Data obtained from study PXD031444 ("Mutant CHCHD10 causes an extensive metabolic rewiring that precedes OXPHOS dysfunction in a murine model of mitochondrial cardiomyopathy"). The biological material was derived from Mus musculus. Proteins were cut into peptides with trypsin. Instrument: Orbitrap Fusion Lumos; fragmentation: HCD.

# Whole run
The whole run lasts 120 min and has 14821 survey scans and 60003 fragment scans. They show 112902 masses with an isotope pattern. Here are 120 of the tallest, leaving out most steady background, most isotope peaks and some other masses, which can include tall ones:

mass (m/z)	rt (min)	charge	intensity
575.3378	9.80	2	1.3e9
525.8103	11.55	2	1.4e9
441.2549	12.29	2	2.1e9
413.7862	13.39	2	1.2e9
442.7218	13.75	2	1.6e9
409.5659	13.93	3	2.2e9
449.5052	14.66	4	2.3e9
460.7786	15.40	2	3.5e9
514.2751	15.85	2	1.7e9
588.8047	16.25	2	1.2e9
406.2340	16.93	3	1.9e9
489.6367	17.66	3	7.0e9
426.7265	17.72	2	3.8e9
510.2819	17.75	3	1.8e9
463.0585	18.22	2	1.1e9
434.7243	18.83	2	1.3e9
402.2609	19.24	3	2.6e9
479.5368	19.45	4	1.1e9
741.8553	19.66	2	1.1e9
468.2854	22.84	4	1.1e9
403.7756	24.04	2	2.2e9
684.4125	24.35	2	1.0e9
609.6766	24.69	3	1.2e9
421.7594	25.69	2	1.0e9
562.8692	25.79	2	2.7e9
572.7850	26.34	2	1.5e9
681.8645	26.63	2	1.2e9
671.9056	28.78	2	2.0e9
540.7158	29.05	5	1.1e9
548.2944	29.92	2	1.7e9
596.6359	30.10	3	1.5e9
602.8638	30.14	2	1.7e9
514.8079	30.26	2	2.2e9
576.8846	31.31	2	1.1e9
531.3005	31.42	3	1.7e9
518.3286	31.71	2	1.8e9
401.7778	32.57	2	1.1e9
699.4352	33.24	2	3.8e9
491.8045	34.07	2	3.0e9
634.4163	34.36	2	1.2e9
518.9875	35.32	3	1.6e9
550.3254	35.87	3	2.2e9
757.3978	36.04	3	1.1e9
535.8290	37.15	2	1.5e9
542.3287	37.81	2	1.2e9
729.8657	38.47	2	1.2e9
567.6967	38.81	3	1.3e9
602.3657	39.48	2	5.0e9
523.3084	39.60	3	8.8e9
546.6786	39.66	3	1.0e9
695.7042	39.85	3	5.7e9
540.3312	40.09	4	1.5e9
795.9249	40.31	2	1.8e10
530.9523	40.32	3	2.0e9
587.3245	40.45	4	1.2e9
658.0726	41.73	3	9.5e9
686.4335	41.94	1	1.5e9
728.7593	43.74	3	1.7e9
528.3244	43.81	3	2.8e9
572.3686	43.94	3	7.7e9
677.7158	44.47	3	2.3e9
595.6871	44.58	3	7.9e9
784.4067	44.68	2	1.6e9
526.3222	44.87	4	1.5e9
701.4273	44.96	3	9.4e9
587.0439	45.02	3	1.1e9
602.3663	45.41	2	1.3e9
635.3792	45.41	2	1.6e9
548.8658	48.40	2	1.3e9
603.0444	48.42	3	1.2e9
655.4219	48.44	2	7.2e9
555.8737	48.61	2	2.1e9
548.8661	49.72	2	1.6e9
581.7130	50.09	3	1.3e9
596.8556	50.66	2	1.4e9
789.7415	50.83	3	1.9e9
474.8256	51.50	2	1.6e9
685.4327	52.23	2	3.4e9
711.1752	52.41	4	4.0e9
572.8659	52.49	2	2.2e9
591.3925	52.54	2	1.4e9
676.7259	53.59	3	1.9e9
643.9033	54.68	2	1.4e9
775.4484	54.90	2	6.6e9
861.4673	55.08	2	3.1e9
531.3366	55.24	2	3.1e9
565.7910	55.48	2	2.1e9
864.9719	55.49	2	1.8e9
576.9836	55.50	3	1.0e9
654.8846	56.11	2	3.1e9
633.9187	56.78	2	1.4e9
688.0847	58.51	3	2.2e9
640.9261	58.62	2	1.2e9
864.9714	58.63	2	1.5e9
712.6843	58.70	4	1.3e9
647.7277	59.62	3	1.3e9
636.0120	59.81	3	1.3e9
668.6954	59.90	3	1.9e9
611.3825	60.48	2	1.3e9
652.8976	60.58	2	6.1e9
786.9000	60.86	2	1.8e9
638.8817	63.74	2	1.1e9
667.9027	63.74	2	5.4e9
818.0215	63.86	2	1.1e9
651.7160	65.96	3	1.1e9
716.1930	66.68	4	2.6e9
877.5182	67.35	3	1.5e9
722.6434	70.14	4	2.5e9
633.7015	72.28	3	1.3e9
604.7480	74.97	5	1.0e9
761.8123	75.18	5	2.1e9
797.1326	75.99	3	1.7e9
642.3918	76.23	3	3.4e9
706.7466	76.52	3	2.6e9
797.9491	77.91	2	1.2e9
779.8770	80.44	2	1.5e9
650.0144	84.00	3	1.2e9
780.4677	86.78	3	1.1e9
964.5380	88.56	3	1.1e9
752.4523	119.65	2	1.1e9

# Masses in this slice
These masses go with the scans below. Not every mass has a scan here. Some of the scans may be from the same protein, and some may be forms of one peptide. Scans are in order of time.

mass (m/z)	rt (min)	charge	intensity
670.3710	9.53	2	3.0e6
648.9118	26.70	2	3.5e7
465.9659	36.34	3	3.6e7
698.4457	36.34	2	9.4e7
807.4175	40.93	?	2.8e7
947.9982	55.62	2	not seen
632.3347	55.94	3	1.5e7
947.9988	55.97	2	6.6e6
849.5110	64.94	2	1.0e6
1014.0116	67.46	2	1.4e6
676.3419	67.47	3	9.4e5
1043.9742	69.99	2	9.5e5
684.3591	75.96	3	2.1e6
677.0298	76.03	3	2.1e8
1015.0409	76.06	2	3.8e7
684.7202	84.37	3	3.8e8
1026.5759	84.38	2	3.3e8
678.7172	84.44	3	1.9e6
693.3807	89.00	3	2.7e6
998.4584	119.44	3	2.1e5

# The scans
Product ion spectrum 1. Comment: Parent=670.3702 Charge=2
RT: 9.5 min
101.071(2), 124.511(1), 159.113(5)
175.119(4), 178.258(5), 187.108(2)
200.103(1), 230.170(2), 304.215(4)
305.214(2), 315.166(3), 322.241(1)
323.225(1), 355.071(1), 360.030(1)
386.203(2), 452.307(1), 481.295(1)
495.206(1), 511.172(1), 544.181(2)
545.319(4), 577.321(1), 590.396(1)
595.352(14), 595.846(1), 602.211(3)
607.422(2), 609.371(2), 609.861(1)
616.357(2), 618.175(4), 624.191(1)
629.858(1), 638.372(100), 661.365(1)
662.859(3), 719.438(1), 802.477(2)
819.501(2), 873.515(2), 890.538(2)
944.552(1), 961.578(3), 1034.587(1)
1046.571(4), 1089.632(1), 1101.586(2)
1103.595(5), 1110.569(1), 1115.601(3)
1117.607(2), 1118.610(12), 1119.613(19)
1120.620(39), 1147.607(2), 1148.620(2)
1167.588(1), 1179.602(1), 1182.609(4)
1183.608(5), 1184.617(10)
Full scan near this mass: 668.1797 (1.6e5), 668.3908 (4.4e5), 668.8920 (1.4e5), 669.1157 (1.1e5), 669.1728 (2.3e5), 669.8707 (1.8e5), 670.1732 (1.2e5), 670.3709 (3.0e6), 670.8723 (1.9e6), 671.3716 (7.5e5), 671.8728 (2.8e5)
Assigned peaks: Q immonium = 101.071, a2 = 159.113, y1 = 175.119, b2 = 187.108, tag ion = 305.214, b3 = 315.166, b4 = 386.203, y7-CH4SO 2+ = 545.319, y7 2+ = 577.321, y2-NH3 = 590.396, y2 = 607.422, parent-CH4SO 2+ = 638.372, parent-H2O 2+ = 661.365, y3-NH3 = 719.438, y4-CH4SO = 819.501, y5-CH4SO = 890.538, y6-CH4SO = 961.578, y7-CH4SO = 1089.632, b8-H2O = 1147.607, b8-H2O isotope = 1148.620
Sequences that fit:
1) SVQAAM(ox)EK(tmtpro)R - 0.65
From: Delta(3,5)-Delta(2,4)-dienoyl-CoA isomerase, mitochondrial (Ech1, O35459), if the peptide is right

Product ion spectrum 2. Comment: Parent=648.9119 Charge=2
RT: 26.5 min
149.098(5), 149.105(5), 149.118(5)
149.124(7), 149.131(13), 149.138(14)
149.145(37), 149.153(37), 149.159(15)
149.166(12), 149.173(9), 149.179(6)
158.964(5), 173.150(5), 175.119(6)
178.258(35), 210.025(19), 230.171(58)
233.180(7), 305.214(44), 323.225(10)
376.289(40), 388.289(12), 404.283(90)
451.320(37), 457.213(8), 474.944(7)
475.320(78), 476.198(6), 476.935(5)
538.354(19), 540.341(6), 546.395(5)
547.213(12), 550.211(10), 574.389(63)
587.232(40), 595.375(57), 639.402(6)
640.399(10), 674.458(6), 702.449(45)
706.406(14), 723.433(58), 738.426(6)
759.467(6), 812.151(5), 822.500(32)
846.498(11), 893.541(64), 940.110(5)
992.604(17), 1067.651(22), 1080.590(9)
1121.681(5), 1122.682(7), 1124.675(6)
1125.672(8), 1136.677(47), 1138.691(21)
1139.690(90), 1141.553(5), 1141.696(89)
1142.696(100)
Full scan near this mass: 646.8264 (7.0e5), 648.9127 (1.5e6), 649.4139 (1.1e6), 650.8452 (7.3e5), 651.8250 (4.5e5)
Assigned peaks: tag ion = 305.214, a1 = 376.289, b1 = 404.283, y1 = 451.320, b2 = 475.320, y2 = 538.354, a3 = 546.395, b3 = 574.389, y3 = 595.375, parent-NH3 2+ = 640.399, a4 = 674.458, b4 = 702.449, y4-NH3 = 706.406, y4 = 723.433, b5 = 759.467, y5 = 822.500, b6 = 846.498, y6 = 893.541
Sequences that fit:
1) (tmtpro)-VAVQGSK(tmtpro) - 0.99
From: Delta(3,5)-Delta(2,4)-dienoyl-CoA isomerase, mitochondrial (Ech1, O35459)

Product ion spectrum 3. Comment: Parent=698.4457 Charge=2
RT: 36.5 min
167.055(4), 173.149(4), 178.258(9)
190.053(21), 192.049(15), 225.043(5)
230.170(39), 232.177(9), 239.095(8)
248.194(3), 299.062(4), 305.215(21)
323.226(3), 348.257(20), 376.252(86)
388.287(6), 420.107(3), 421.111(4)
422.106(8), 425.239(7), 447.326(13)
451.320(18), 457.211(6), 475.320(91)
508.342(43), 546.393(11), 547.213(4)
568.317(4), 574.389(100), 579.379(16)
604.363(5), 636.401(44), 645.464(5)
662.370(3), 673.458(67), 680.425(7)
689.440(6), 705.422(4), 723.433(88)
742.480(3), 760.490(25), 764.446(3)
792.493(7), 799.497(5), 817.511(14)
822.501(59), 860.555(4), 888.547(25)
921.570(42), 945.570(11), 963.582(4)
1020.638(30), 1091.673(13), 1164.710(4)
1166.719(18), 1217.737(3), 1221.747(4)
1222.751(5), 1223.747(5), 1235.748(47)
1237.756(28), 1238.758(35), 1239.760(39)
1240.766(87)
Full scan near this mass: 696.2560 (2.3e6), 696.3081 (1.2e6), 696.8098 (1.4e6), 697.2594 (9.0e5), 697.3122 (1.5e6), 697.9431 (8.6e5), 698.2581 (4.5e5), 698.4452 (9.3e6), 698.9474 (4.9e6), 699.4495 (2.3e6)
Assigned peaks: tag ion = 305.215, a1 = 348.257, b1 = 376.252, a2 = 447.326, y1 = 451.320, b2 = 475.320, y2 = 508.342, a3 = 546.393, b3 = 574.389, y3 = 579.379, y4 = 636.401, a4 = 645.464, b4 = 673.458, parent-H2O 2+ = 689.440, y5-H2O = 705.422, y5 = 723.433, b5-H2O = 742.480, b5 = 760.490, b6-H2O = 799.497, b6 = 817.511, y6 = 822.501, a7 = 860.555, b7 = 888.547, y7 = 921.570, b8 = 945.570, y8 = 1020.638
Sequences that fit:
1) (tmtpro)-AVVVSGAGK(tmtpro) - 0.99
From: Delta(3,5)-Delta(2,4)-dienoyl-CoA isomerase, mitochondrial (Ech1, O35459)

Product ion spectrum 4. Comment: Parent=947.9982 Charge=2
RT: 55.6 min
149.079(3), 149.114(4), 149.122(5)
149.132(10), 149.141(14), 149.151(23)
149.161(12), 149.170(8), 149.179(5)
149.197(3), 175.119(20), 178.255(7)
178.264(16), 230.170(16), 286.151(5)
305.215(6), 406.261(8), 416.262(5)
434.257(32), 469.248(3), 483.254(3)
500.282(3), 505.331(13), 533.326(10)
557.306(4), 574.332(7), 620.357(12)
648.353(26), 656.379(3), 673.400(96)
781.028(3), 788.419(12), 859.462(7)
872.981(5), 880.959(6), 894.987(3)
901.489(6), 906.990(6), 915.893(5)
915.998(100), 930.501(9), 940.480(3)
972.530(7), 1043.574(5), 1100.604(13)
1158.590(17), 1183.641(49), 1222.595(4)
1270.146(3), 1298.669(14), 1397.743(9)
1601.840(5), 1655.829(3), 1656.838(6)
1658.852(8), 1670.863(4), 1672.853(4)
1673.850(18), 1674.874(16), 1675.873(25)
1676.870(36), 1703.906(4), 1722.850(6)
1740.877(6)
Assigned peaks: y1 = 175.119, y2-NH3 = 286.151, tag ion = 305.215, a1 = 406.261, y3 = 416.262, b1 = 434.257, y4-NH3 = 500.282, a2 = 505.331, b2 = 533.326, y5-NH3 = 557.306, y5 = 574.332, a3 = 620.357, b3 = 648.353, y6-NH3 = 656.379, y6 = 673.400, y7 = 788.419, y8 = 859.462, b6-CH4SO = 901.489, parent-CH4SO 2+ = 915.998, y9 = 930.501, b7-CH4SO = 972.530, b8-CH4SO = 1043.574, y11 = 1100.604, b9-CH4SO = 1158.590, y12-CH4SO = 1183.641, b9 = 1222.595, y13-CH4SO = 1298.669, y14-CH4SO = 1397.743
Sequences that fit:
1) (tmtpro)-EVDM(ox)GLAADVGTLQR - 0.99
From: Delta(3,5)-Delta(2,4)-dienoyl-CoA isomerase, mitochondrial (Ech1, O35459)

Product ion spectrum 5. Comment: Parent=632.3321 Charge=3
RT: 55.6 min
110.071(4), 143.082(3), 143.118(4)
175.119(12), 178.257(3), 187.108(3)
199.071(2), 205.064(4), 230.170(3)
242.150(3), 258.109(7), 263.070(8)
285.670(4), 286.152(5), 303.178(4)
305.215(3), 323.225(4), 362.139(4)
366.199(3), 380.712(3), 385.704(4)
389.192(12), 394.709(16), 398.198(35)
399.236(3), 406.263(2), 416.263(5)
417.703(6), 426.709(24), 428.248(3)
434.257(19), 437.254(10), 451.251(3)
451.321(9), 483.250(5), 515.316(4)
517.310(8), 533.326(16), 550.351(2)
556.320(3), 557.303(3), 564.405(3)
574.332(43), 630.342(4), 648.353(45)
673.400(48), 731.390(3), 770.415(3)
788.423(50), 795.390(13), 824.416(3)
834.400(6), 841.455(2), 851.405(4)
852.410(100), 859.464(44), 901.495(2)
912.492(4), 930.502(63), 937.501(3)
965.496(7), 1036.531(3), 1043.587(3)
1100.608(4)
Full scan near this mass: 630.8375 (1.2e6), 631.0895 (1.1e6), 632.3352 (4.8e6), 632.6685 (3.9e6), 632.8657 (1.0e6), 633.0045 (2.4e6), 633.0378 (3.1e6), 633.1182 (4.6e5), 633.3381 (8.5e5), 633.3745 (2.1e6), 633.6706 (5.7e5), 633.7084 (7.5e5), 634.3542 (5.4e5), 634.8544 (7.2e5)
Same neutral mass as scan 4, in a different charge state and at about the same time. The peaks in common include that scan's y1, y3, y5, y6, y7, y8, y9 and y11.
Assigned peaks: internal-AA = 143.082, y1 = 175.119, internal-M(ox)G = 205.064, internal-LQ = 242.150, internal-AAD = 258.109, internal-DM(ox) = 263.070, y2-NH3 = 286.152, y2 = 303.178, tag ion = 305.215, internal-VDM(ox) = 362.139, y3-NH3 = 399.236, a1 = 406.263, y3 = 416.263, b1 = 434.257, b2-H2O = 515.316, y4 = 517.310, b2 = 533.326, y5-H2O = 556.320, y5-NH3 = 557.303, y5 = 574.332, b3-H2O = 630.342, b3 = 648.353, y6 = 673.400, b4-CH4SO = 731.390, y7-H2O = 770.415, y7 = 788.423, b4 = 795.390, a5 = 824.416, b5-H2O = 834.400, y8-H2O = 841.455, b5 = 852.410, y8 = 859.464, b6-CH4SO = 901.495, y9-H2O = 912.492, y9 = 930.502, a6 = 937.501, b6 = 965.496, b7 = 1036.531, y10 = 1043.587, y11 = 1100.608
Sequences that fit:
1) (tmtpro)-EVDM(ox)GLAADVGTLQR - 0.99
From: Delta(3,5)-Delta(2,4)-dienoyl-CoA isomerase, mitochondrial (Ech1, O35459)

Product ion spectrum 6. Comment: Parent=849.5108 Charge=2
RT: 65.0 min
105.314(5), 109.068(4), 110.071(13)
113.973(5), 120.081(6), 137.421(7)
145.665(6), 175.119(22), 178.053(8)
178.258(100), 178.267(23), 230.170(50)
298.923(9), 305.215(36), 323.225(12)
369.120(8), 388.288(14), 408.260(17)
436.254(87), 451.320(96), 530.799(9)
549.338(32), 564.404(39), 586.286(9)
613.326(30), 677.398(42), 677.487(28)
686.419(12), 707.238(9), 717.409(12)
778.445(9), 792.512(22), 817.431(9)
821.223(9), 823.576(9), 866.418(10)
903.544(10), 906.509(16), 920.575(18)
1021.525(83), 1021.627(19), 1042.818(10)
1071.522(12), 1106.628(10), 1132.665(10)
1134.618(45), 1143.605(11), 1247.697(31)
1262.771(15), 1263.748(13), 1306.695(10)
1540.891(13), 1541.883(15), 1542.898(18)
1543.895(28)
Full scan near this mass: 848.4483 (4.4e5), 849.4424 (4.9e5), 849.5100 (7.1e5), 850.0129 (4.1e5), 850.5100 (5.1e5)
Assigned peaks: tag ion = 305.215, a1 = 408.260, b1 = 436.254, y1 = 451.320, b2 = 549.338, y2 = 564.404, b3 = 677.398, y3 = 677.487, b4 = 778.445, y4 = 792.512, y5-NH3 = 903.544, b5 = 906.509, y5 = 920.575, b6 = 1021.525, y6 = 1021.627, b7 = 1134.618, b8 = 1247.697, y8 = 1262.771
Sequences that fit:
1) (tmtpro)-MLQTQDIIK(tmtpro) - 0.99
From: Delta(3,5)-Delta(2,4)-dienoyl-CoA isomerase, mitochondrial (Ech1, O35459)

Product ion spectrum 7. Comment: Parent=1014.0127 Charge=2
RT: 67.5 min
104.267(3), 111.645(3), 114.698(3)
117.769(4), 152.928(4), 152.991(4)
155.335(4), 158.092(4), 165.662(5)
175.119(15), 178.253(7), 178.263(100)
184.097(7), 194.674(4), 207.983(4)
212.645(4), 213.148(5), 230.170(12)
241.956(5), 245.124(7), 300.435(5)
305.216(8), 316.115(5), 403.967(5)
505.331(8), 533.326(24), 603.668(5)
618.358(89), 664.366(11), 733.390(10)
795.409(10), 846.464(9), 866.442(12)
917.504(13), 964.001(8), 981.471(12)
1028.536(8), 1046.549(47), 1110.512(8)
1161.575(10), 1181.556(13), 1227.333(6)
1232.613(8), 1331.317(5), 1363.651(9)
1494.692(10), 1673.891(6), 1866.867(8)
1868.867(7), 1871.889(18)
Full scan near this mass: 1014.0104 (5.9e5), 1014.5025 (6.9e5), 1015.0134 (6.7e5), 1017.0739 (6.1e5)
Assigned peaks: y1-NH3 = 158.092, y1 = 175.119, y2-NH3 = 245.124, tag ion = 305.216, internal-ADE = 316.115, a1 = 505.331, b1 = 533.326, y6 = 618.358, b2 = 664.366, y7 = 733.390, b3 = 795.409, y8 = 846.464, b4 = 866.442, y9 = 917.504, b5 = 981.471, y10-H2O = 1028.536, y10 = 1046.549, b6 = 1110.512, y11 = 1161.575, b7 = 1181.556, y12 = 1232.613, y13 = 1363.651, y14 = 1494.692
Sequences that fit:
1) (tmtpro)-K(succ)MMADEALDSGLVSR - 0.90
From: Delta(3,5)-Delta(2,4)-dienoyl-CoA isomerase, mitochondrial (Ech1, O35459)

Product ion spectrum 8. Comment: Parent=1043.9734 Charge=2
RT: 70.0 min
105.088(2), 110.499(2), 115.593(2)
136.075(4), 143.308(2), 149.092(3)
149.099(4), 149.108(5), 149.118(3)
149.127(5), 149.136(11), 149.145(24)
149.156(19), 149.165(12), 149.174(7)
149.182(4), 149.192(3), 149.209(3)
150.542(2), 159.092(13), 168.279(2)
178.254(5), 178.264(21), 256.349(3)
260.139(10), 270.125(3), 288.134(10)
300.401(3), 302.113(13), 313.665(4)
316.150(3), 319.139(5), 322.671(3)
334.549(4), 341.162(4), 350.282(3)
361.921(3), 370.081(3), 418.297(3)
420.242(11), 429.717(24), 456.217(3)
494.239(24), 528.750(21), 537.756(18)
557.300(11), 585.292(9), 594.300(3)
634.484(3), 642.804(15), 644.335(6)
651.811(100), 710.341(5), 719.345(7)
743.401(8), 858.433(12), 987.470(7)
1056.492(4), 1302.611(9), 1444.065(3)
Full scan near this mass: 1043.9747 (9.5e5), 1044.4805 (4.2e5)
Assigned peaks: Y immonium = 136.075, W immonium = 159.092, internal-TW-CO = 260.139, internal-TW-H2O = 270.125, internal-TW = 288.134, y2-NH3 = 302.113, internal-SLD = 316.150, y2 = 319.139, b1 = 420.242, b7-H2O 2+ = 528.750, b7 2+ = 537.756, b2 = 557.300, b8-H2O 2+ = 585.292, b8 2+ = 594.300, b9-H2O 2+ = 642.804, b3 = 644.335, b9 2+ = 651.811, b4 = 743.401, b5 = 858.433, b6 = 987.470, b7-H2O = 1056.492, b9 = 1302.611
Sequences that fit:
1) (tmtpro)-DHSVDESLDYMATWN - 0.99
From: Delta(3,5)-Delta(2,4)-dienoyl-CoA isomerase, mitochondrial (Ech1, O35459)

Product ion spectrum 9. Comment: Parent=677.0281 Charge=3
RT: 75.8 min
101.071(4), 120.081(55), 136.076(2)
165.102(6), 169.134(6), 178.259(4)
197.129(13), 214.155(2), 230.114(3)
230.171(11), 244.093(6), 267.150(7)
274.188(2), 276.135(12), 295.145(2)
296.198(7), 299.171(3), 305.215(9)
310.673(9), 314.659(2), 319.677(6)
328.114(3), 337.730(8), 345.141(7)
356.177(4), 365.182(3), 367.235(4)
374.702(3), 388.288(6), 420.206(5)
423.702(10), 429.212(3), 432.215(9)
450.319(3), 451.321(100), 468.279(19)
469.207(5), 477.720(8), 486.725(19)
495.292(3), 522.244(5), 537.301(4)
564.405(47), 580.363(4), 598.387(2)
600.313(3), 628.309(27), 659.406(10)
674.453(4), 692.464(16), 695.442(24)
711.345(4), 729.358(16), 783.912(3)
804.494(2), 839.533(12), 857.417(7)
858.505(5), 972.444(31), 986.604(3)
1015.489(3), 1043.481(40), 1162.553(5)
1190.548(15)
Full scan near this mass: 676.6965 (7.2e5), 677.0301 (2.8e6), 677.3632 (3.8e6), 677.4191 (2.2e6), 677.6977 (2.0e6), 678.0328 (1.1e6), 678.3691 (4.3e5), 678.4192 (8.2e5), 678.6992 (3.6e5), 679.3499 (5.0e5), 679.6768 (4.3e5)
Assigned peaks: Q immonium = 101.071, F immonium = 120.081, Y immonium = 136.076, internal-TQ = 230.114, internal-QD = 244.093, internal-FF-CO = 267.150, internal-FQ = 276.135, internal-FF = 295.145, tag ion = 305.215, internal-TQD = 345.141, y1 = 451.321, b1 = 468.279, y2 = 564.405, a2 = 600.313, b2 = 628.309, y3-H2O = 674.453, y3 = 692.464, b3-H2O = 711.345, b3 = 729.358, y4 = 839.533, b4 = 857.417, b5 = 972.444, y5 = 986.604, a6 = 1015.489, b6 = 1043.481, a7 = 1162.553, b7 = 1190.548
Sequences that fit:
1) (tmtpro)-YC(cam)TQDAFFQIK(tmtpro) - 0.99
From: Delta(3,5)-Delta(2,4)-dienoyl-CoA isomerase, mitochondrial (Ech1, O35459)

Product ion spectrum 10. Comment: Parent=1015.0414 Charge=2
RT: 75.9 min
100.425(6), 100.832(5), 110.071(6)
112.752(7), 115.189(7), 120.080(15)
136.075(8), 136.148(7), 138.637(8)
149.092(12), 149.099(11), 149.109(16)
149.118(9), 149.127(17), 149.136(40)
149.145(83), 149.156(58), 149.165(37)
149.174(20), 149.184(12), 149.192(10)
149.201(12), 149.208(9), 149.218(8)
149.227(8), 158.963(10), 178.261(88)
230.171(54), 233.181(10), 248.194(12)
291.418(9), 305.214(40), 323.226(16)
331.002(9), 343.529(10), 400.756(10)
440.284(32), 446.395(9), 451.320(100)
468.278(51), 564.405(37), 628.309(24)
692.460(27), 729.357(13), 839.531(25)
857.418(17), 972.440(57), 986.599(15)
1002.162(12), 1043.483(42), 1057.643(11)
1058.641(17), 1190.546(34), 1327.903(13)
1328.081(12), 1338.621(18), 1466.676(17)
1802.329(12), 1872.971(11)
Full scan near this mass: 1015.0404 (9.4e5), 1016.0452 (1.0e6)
The same neutral mass as scan 9, at another charge and at about the same time. Recurring here: scan 9's b5, b6, b7, y1, y2, y3, y4 and y5.
Assigned peaks: F immonium = 120.080, Y immonium = 136.075, tag ion = 305.214, a1 = 440.284, y1 = 451.320, b1 = 468.278, y2 = 564.405, b2 = 628.309, y3 = 692.460, b3 = 729.357, y4 = 839.531, b4 = 857.418, b5 = 972.440, y5 = 986.599, b6 = 1043.483, y6 = 1057.643, b7 = 1190.546
Sequences that fit:
1) (tmtpro)-YC(cam)TQDAFFQIK(tmtpro) - 0.99
From: Delta(3,5)-Delta(2,4)-dienoyl-CoA isomerase, mitochondrial (Ech1, O35459)

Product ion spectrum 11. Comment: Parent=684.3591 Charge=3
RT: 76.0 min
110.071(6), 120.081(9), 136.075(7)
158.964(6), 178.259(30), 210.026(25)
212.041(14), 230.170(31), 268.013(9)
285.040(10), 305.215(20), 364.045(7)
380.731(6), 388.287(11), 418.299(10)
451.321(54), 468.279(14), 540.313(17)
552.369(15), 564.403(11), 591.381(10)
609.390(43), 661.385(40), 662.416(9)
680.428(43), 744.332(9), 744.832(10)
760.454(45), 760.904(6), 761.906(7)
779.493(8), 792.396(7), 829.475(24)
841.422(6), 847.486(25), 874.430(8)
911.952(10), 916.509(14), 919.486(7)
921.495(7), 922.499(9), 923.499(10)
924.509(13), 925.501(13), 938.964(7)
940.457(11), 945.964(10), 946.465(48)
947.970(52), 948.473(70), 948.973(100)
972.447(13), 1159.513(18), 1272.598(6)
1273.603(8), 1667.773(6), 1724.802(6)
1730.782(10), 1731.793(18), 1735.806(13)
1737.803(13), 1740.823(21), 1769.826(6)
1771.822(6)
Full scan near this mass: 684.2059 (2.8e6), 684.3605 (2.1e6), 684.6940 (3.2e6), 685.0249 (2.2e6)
Assigned peaks: nothing assigned
Sequences that fit: no reliable match

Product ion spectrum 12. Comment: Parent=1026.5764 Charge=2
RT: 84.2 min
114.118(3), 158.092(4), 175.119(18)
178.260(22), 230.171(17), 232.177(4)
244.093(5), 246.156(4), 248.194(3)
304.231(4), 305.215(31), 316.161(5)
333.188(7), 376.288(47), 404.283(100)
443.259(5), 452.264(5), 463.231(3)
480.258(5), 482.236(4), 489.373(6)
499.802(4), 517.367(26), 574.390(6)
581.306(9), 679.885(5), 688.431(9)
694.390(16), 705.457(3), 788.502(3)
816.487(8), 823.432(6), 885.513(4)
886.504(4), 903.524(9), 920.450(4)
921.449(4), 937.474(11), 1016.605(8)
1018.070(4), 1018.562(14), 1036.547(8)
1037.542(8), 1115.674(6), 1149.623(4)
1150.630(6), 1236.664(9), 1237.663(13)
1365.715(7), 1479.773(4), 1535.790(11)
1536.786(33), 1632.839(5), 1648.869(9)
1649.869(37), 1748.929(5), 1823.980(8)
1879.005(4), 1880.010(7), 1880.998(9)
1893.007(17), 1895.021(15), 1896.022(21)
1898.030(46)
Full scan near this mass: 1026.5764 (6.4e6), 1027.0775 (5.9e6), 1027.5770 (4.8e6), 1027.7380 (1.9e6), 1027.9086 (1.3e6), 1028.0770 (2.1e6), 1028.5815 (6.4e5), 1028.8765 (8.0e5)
Assigned peaks: y1-NH3 = 158.092, y1 = 175.119, internal-NE = 244.093, y2 = 246.156, tag ion = 305.215, y3-NH3 = 316.161, y3 = 333.188, a1 = 376.288, b1 = 404.283, y4-NH3 = 463.231, y4 = 480.258, a2 = 489.373, b2 = 517.367, b3 = 574.390, y5 = 581.306, b4 = 688.431, y6 = 694.390, a5 = 788.502, b5 = 816.487, y7 = 823.432, b6-H2O = 885.513, b6-NH3 = 886.504, b6 = 903.524, y8-NH3 = 920.450, y8-NH3 isotope = 921.449, y8 = 937.474, b7 = 1016.605, parent-NH3 2+ = 1018.070, y9 = 1036.547, y9 isotope = 1037.542, b8 = 1115.674, y10 = 1149.623, y10 isotope = 1150.630, y11 = 1236.664, y14 = 1535.790, y15 = 1648.869
Sequences that fit:
1) (tmtpro)-VIGNQSLVNELTFSAR - 0.99
From: Delta(3,5)-Delta(2,4)-dienoyl-CoA isomerase, mitochondrial (Ech1, O35459)

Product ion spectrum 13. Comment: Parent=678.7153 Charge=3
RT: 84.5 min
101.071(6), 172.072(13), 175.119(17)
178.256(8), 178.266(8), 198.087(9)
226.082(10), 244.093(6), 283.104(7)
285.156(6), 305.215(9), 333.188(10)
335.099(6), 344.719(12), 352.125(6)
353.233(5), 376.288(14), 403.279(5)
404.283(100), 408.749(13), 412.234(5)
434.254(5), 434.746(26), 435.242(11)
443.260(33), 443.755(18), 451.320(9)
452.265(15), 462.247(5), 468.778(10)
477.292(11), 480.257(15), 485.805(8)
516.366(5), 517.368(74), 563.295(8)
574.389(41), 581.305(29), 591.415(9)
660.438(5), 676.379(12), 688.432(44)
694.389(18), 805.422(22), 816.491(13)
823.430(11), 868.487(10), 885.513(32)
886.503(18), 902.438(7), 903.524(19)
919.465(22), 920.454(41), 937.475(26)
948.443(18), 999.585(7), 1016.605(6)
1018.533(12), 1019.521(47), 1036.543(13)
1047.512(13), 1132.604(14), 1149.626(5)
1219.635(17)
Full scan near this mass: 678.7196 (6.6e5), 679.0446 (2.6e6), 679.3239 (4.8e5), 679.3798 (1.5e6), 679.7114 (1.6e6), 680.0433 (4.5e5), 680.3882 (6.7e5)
Relative to scan 12, this peptide measures about 18.01 Da lighter. Shared peaks include scan 12's b5, b6, b7, y1, y3, y4, y5 and y6. Moved by the same mass: that scan's y7 to 805.422, y8 to 919.465, y9 to 1018.533.
Assigned peaks: Q immonium = 101.071, internal-GN = 172.072, y1 = 175.119, internal-NE(-h2o)-CO = 198.087, internal-NE(-h2o) = 226.082, internal-IGN = 285.156, tag ion = 305.215, y3 = 333.188, a1 = 376.288, b1 = 404.283, y4-H2O = 462.247, y4 = 480.257, b2 = 517.368, y5-H2O = 563.295, b3 = 574.389, y5 = 581.305, a4 = 660.438, y6-H2O = 676.379, b4 = 688.432, y6 = 694.389, y7 = 805.422, b5 = 816.491, b6-H2O = 885.513, b6-NH3 = 886.503, y8-NH3 = 902.438, b6 = 903.524, y8 = 919.465, b7-NH3 = 999.585, b7 = 1016.605, y9 = 1018.533
Sequences that fit:
1) (tmtpro)-VIGNQSLVNE(-h2o)LTFSAR - 0.65
2) (tmtpro)-VIGNQS(-h2o)LVNELTFSAR - 0.10
3) (tmtpro)-VIGNQSLVNELT(-h2o)FSAR - 0.05
The doubt is over which residue is modified.
From: Delta(3,5)-Delta(2,4)-dienoyl-CoA isomerase, mitochondrial (Ech1, O35459)

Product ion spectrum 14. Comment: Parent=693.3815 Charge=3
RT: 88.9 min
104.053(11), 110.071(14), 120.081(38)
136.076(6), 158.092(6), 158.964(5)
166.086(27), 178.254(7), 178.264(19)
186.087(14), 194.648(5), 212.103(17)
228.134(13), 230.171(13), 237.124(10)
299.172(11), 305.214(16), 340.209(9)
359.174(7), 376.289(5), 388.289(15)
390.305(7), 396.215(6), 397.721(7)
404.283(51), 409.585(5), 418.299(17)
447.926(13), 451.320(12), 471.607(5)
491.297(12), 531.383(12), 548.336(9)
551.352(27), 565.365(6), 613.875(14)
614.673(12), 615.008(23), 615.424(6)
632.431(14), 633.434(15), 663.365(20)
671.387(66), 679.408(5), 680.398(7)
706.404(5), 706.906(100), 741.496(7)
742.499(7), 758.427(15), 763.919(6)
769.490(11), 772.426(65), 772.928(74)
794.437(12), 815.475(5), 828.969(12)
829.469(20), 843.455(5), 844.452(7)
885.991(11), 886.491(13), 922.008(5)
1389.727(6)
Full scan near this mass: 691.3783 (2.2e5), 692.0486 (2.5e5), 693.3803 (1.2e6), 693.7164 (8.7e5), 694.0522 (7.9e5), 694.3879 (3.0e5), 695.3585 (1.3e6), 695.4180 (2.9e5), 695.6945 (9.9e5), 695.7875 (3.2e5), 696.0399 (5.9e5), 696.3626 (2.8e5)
Assigned peaks: M immonium = 104.053, F immonium = 120.081, internal-NA-CO = 158.092, y1 = 166.086, internal-NA = 186.087, internal-LN = 228.134, y2 = 237.124, internal-LNA = 299.172, tag ion = 305.214, internal-MLN = 359.174, a1 = 376.289, b1 = 404.283, internal-DK(tmtpro) = 548.336, b2 = 551.352, b5 2+ = 613.875, internal-DK(tmtpro)D = 663.365, b6 2+ = 671.387, b3 = 679.408, b7 2+ = 706.906, b8-NH3 2+ = 763.919, b8 2+ = 772.426, b8 2+ isotope = 772.928, b4 = 794.437, b9 2+ = 828.969, b9 2+ isotope = 829.469, b10 2+ = 885.991, b10 2+ isotope = 886.491
Sequences that fit:
1) (tmtpro)-VFQDK(tmtpro)DAMLNAAF - 0.99
From: Delta(3,5)-Delta(2,4)-dienoyl-CoA isomerase, mitochondrial (Ech1, O35459)

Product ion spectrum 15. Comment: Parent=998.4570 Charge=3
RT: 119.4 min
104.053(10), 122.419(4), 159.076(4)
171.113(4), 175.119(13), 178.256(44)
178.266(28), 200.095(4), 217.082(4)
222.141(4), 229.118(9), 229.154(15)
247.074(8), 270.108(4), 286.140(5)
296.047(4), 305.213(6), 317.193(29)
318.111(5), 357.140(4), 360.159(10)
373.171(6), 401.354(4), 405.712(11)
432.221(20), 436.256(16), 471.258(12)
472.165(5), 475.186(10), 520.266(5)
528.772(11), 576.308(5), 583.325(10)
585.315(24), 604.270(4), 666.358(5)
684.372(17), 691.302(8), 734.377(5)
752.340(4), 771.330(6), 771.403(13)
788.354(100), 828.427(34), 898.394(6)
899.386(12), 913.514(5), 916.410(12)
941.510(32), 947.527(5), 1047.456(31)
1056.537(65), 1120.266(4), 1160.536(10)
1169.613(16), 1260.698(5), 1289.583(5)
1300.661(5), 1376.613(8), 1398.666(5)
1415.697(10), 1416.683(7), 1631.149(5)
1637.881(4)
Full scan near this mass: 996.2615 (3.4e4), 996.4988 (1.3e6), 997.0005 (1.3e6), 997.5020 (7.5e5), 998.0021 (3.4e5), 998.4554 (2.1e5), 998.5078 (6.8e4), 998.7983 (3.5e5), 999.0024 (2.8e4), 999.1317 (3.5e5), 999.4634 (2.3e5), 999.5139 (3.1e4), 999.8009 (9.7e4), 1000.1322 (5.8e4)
Assigned peaks: M immonium = 104.053, internal-AS = 159.076, internal-GI = 171.113, y1 = 175.119, internal-SE = 217.082, internal-ID = 229.118, internal-MD = 247.074, internal-GID = 286.140, tag ion = 305.213, y3 = 317.193, internal-DMA = 318.111, internal-PSGD = 357.140, internal-DLM = 360.159, internal-SGID = 373.171, y4 = 432.221, b1 = 436.256, internal-PSGDD = 472.165, internal-DLMD = 475.186, b2 = 583.325, y6 = 604.270, b3-H2O = 666.358, b3 = 684.372, y7 = 691.302, y8-NH3 = 771.330, b4 = 771.403, y8 = 788.354, b5 = 828.427, y9-NH3 = 899.386, a6 = 913.514, y9 = 916.410, b6 = 941.510, y10 = 1047.456, b7 = 1056.537, y11 = 1160.536, b8 = 1169.613, y12 = 1289.583, b9 = 1300.661, y13 = 1376.613, b10 = 1415.697
Sequences that fit:
1) (tmtpro)-MFTSGIDLMDMASELMQPSGDDAAR - 0.90
From: Delta(3,5)-Delta(2,4)-dienoyl-CoA isomerase, mitochondrial (Ech1, O35459)

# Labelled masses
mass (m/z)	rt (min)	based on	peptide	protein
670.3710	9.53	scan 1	SVQAAM(ox)EK(tmtpro)R (uncertain)	Ech1, if the peptide is right
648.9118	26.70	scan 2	(tmtpro)-VAVQGSK(tmtpro)	Ech1
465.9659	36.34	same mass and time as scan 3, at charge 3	(tmtpro)-AVVVSGAGK(tmtpro)	Ech1
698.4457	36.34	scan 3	(tmtpro)-AVVVSGAGK(tmtpro)	Ech1
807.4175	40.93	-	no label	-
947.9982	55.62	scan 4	(tmtpro)-EVDM(ox)GLAADVGTLQR	Ech1
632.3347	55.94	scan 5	(tmtpro)-EVDM(ox)GLAADVGTLQR	Ech1
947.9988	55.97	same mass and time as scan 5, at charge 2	(tmtpro)-EVDM(ox)GLAADVGTLQR	Ech1
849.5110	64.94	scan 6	(tmtpro)-MLQTQDIIK(tmtpro)	Ech1
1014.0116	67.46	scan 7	(tmtpro)-K(succ)MMADEALDSGLVSR	Ech1
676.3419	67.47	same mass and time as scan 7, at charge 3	(tmtpro)-K(succ)MMADEALDSGLVSR	Ech1
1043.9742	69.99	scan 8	(tmtpro)-DHSVDESLDYMATWN	Ech1
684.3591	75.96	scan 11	no label	-
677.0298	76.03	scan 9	(tmtpro)-YC(cam)TQDAFFQIK(tmtpro)	Ech1
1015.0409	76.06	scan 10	(tmtpro)-YC(cam)TQDAFFQIK(tmtpro)	Ech1
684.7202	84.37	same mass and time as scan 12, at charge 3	(tmtpro)-VIGNQSLVNELTFSAR	Ech1
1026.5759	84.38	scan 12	(tmtpro)-VIGNQSLVNELTFSAR	Ech1
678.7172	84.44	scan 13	(tmtpro)-VIGNQSLVNE(-h2o)LTFSAR (site uncertain)	Ech1
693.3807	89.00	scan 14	(tmtpro)-VFQDK(tmtpro)DAMLNAAF	Ech1
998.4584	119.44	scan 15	(tmtpro)-MFTSGIDLMDMASELMQPSGDDAAR	Ech1

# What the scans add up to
- Scans 2, 3, 4, 5, 6, 7, 8, 9, 10, 12, 13, 14 and 15: 10 peptides of Delta(3,5)-Delta(2,4)-dienoyl-CoA isomerase, mitochondrial (Ech1, O35459). These scans cover residues 103-136, 185-210, 214-257, 269-275, 283-297 and 300-308 of its 327 residues. Scan 1 may belong here too.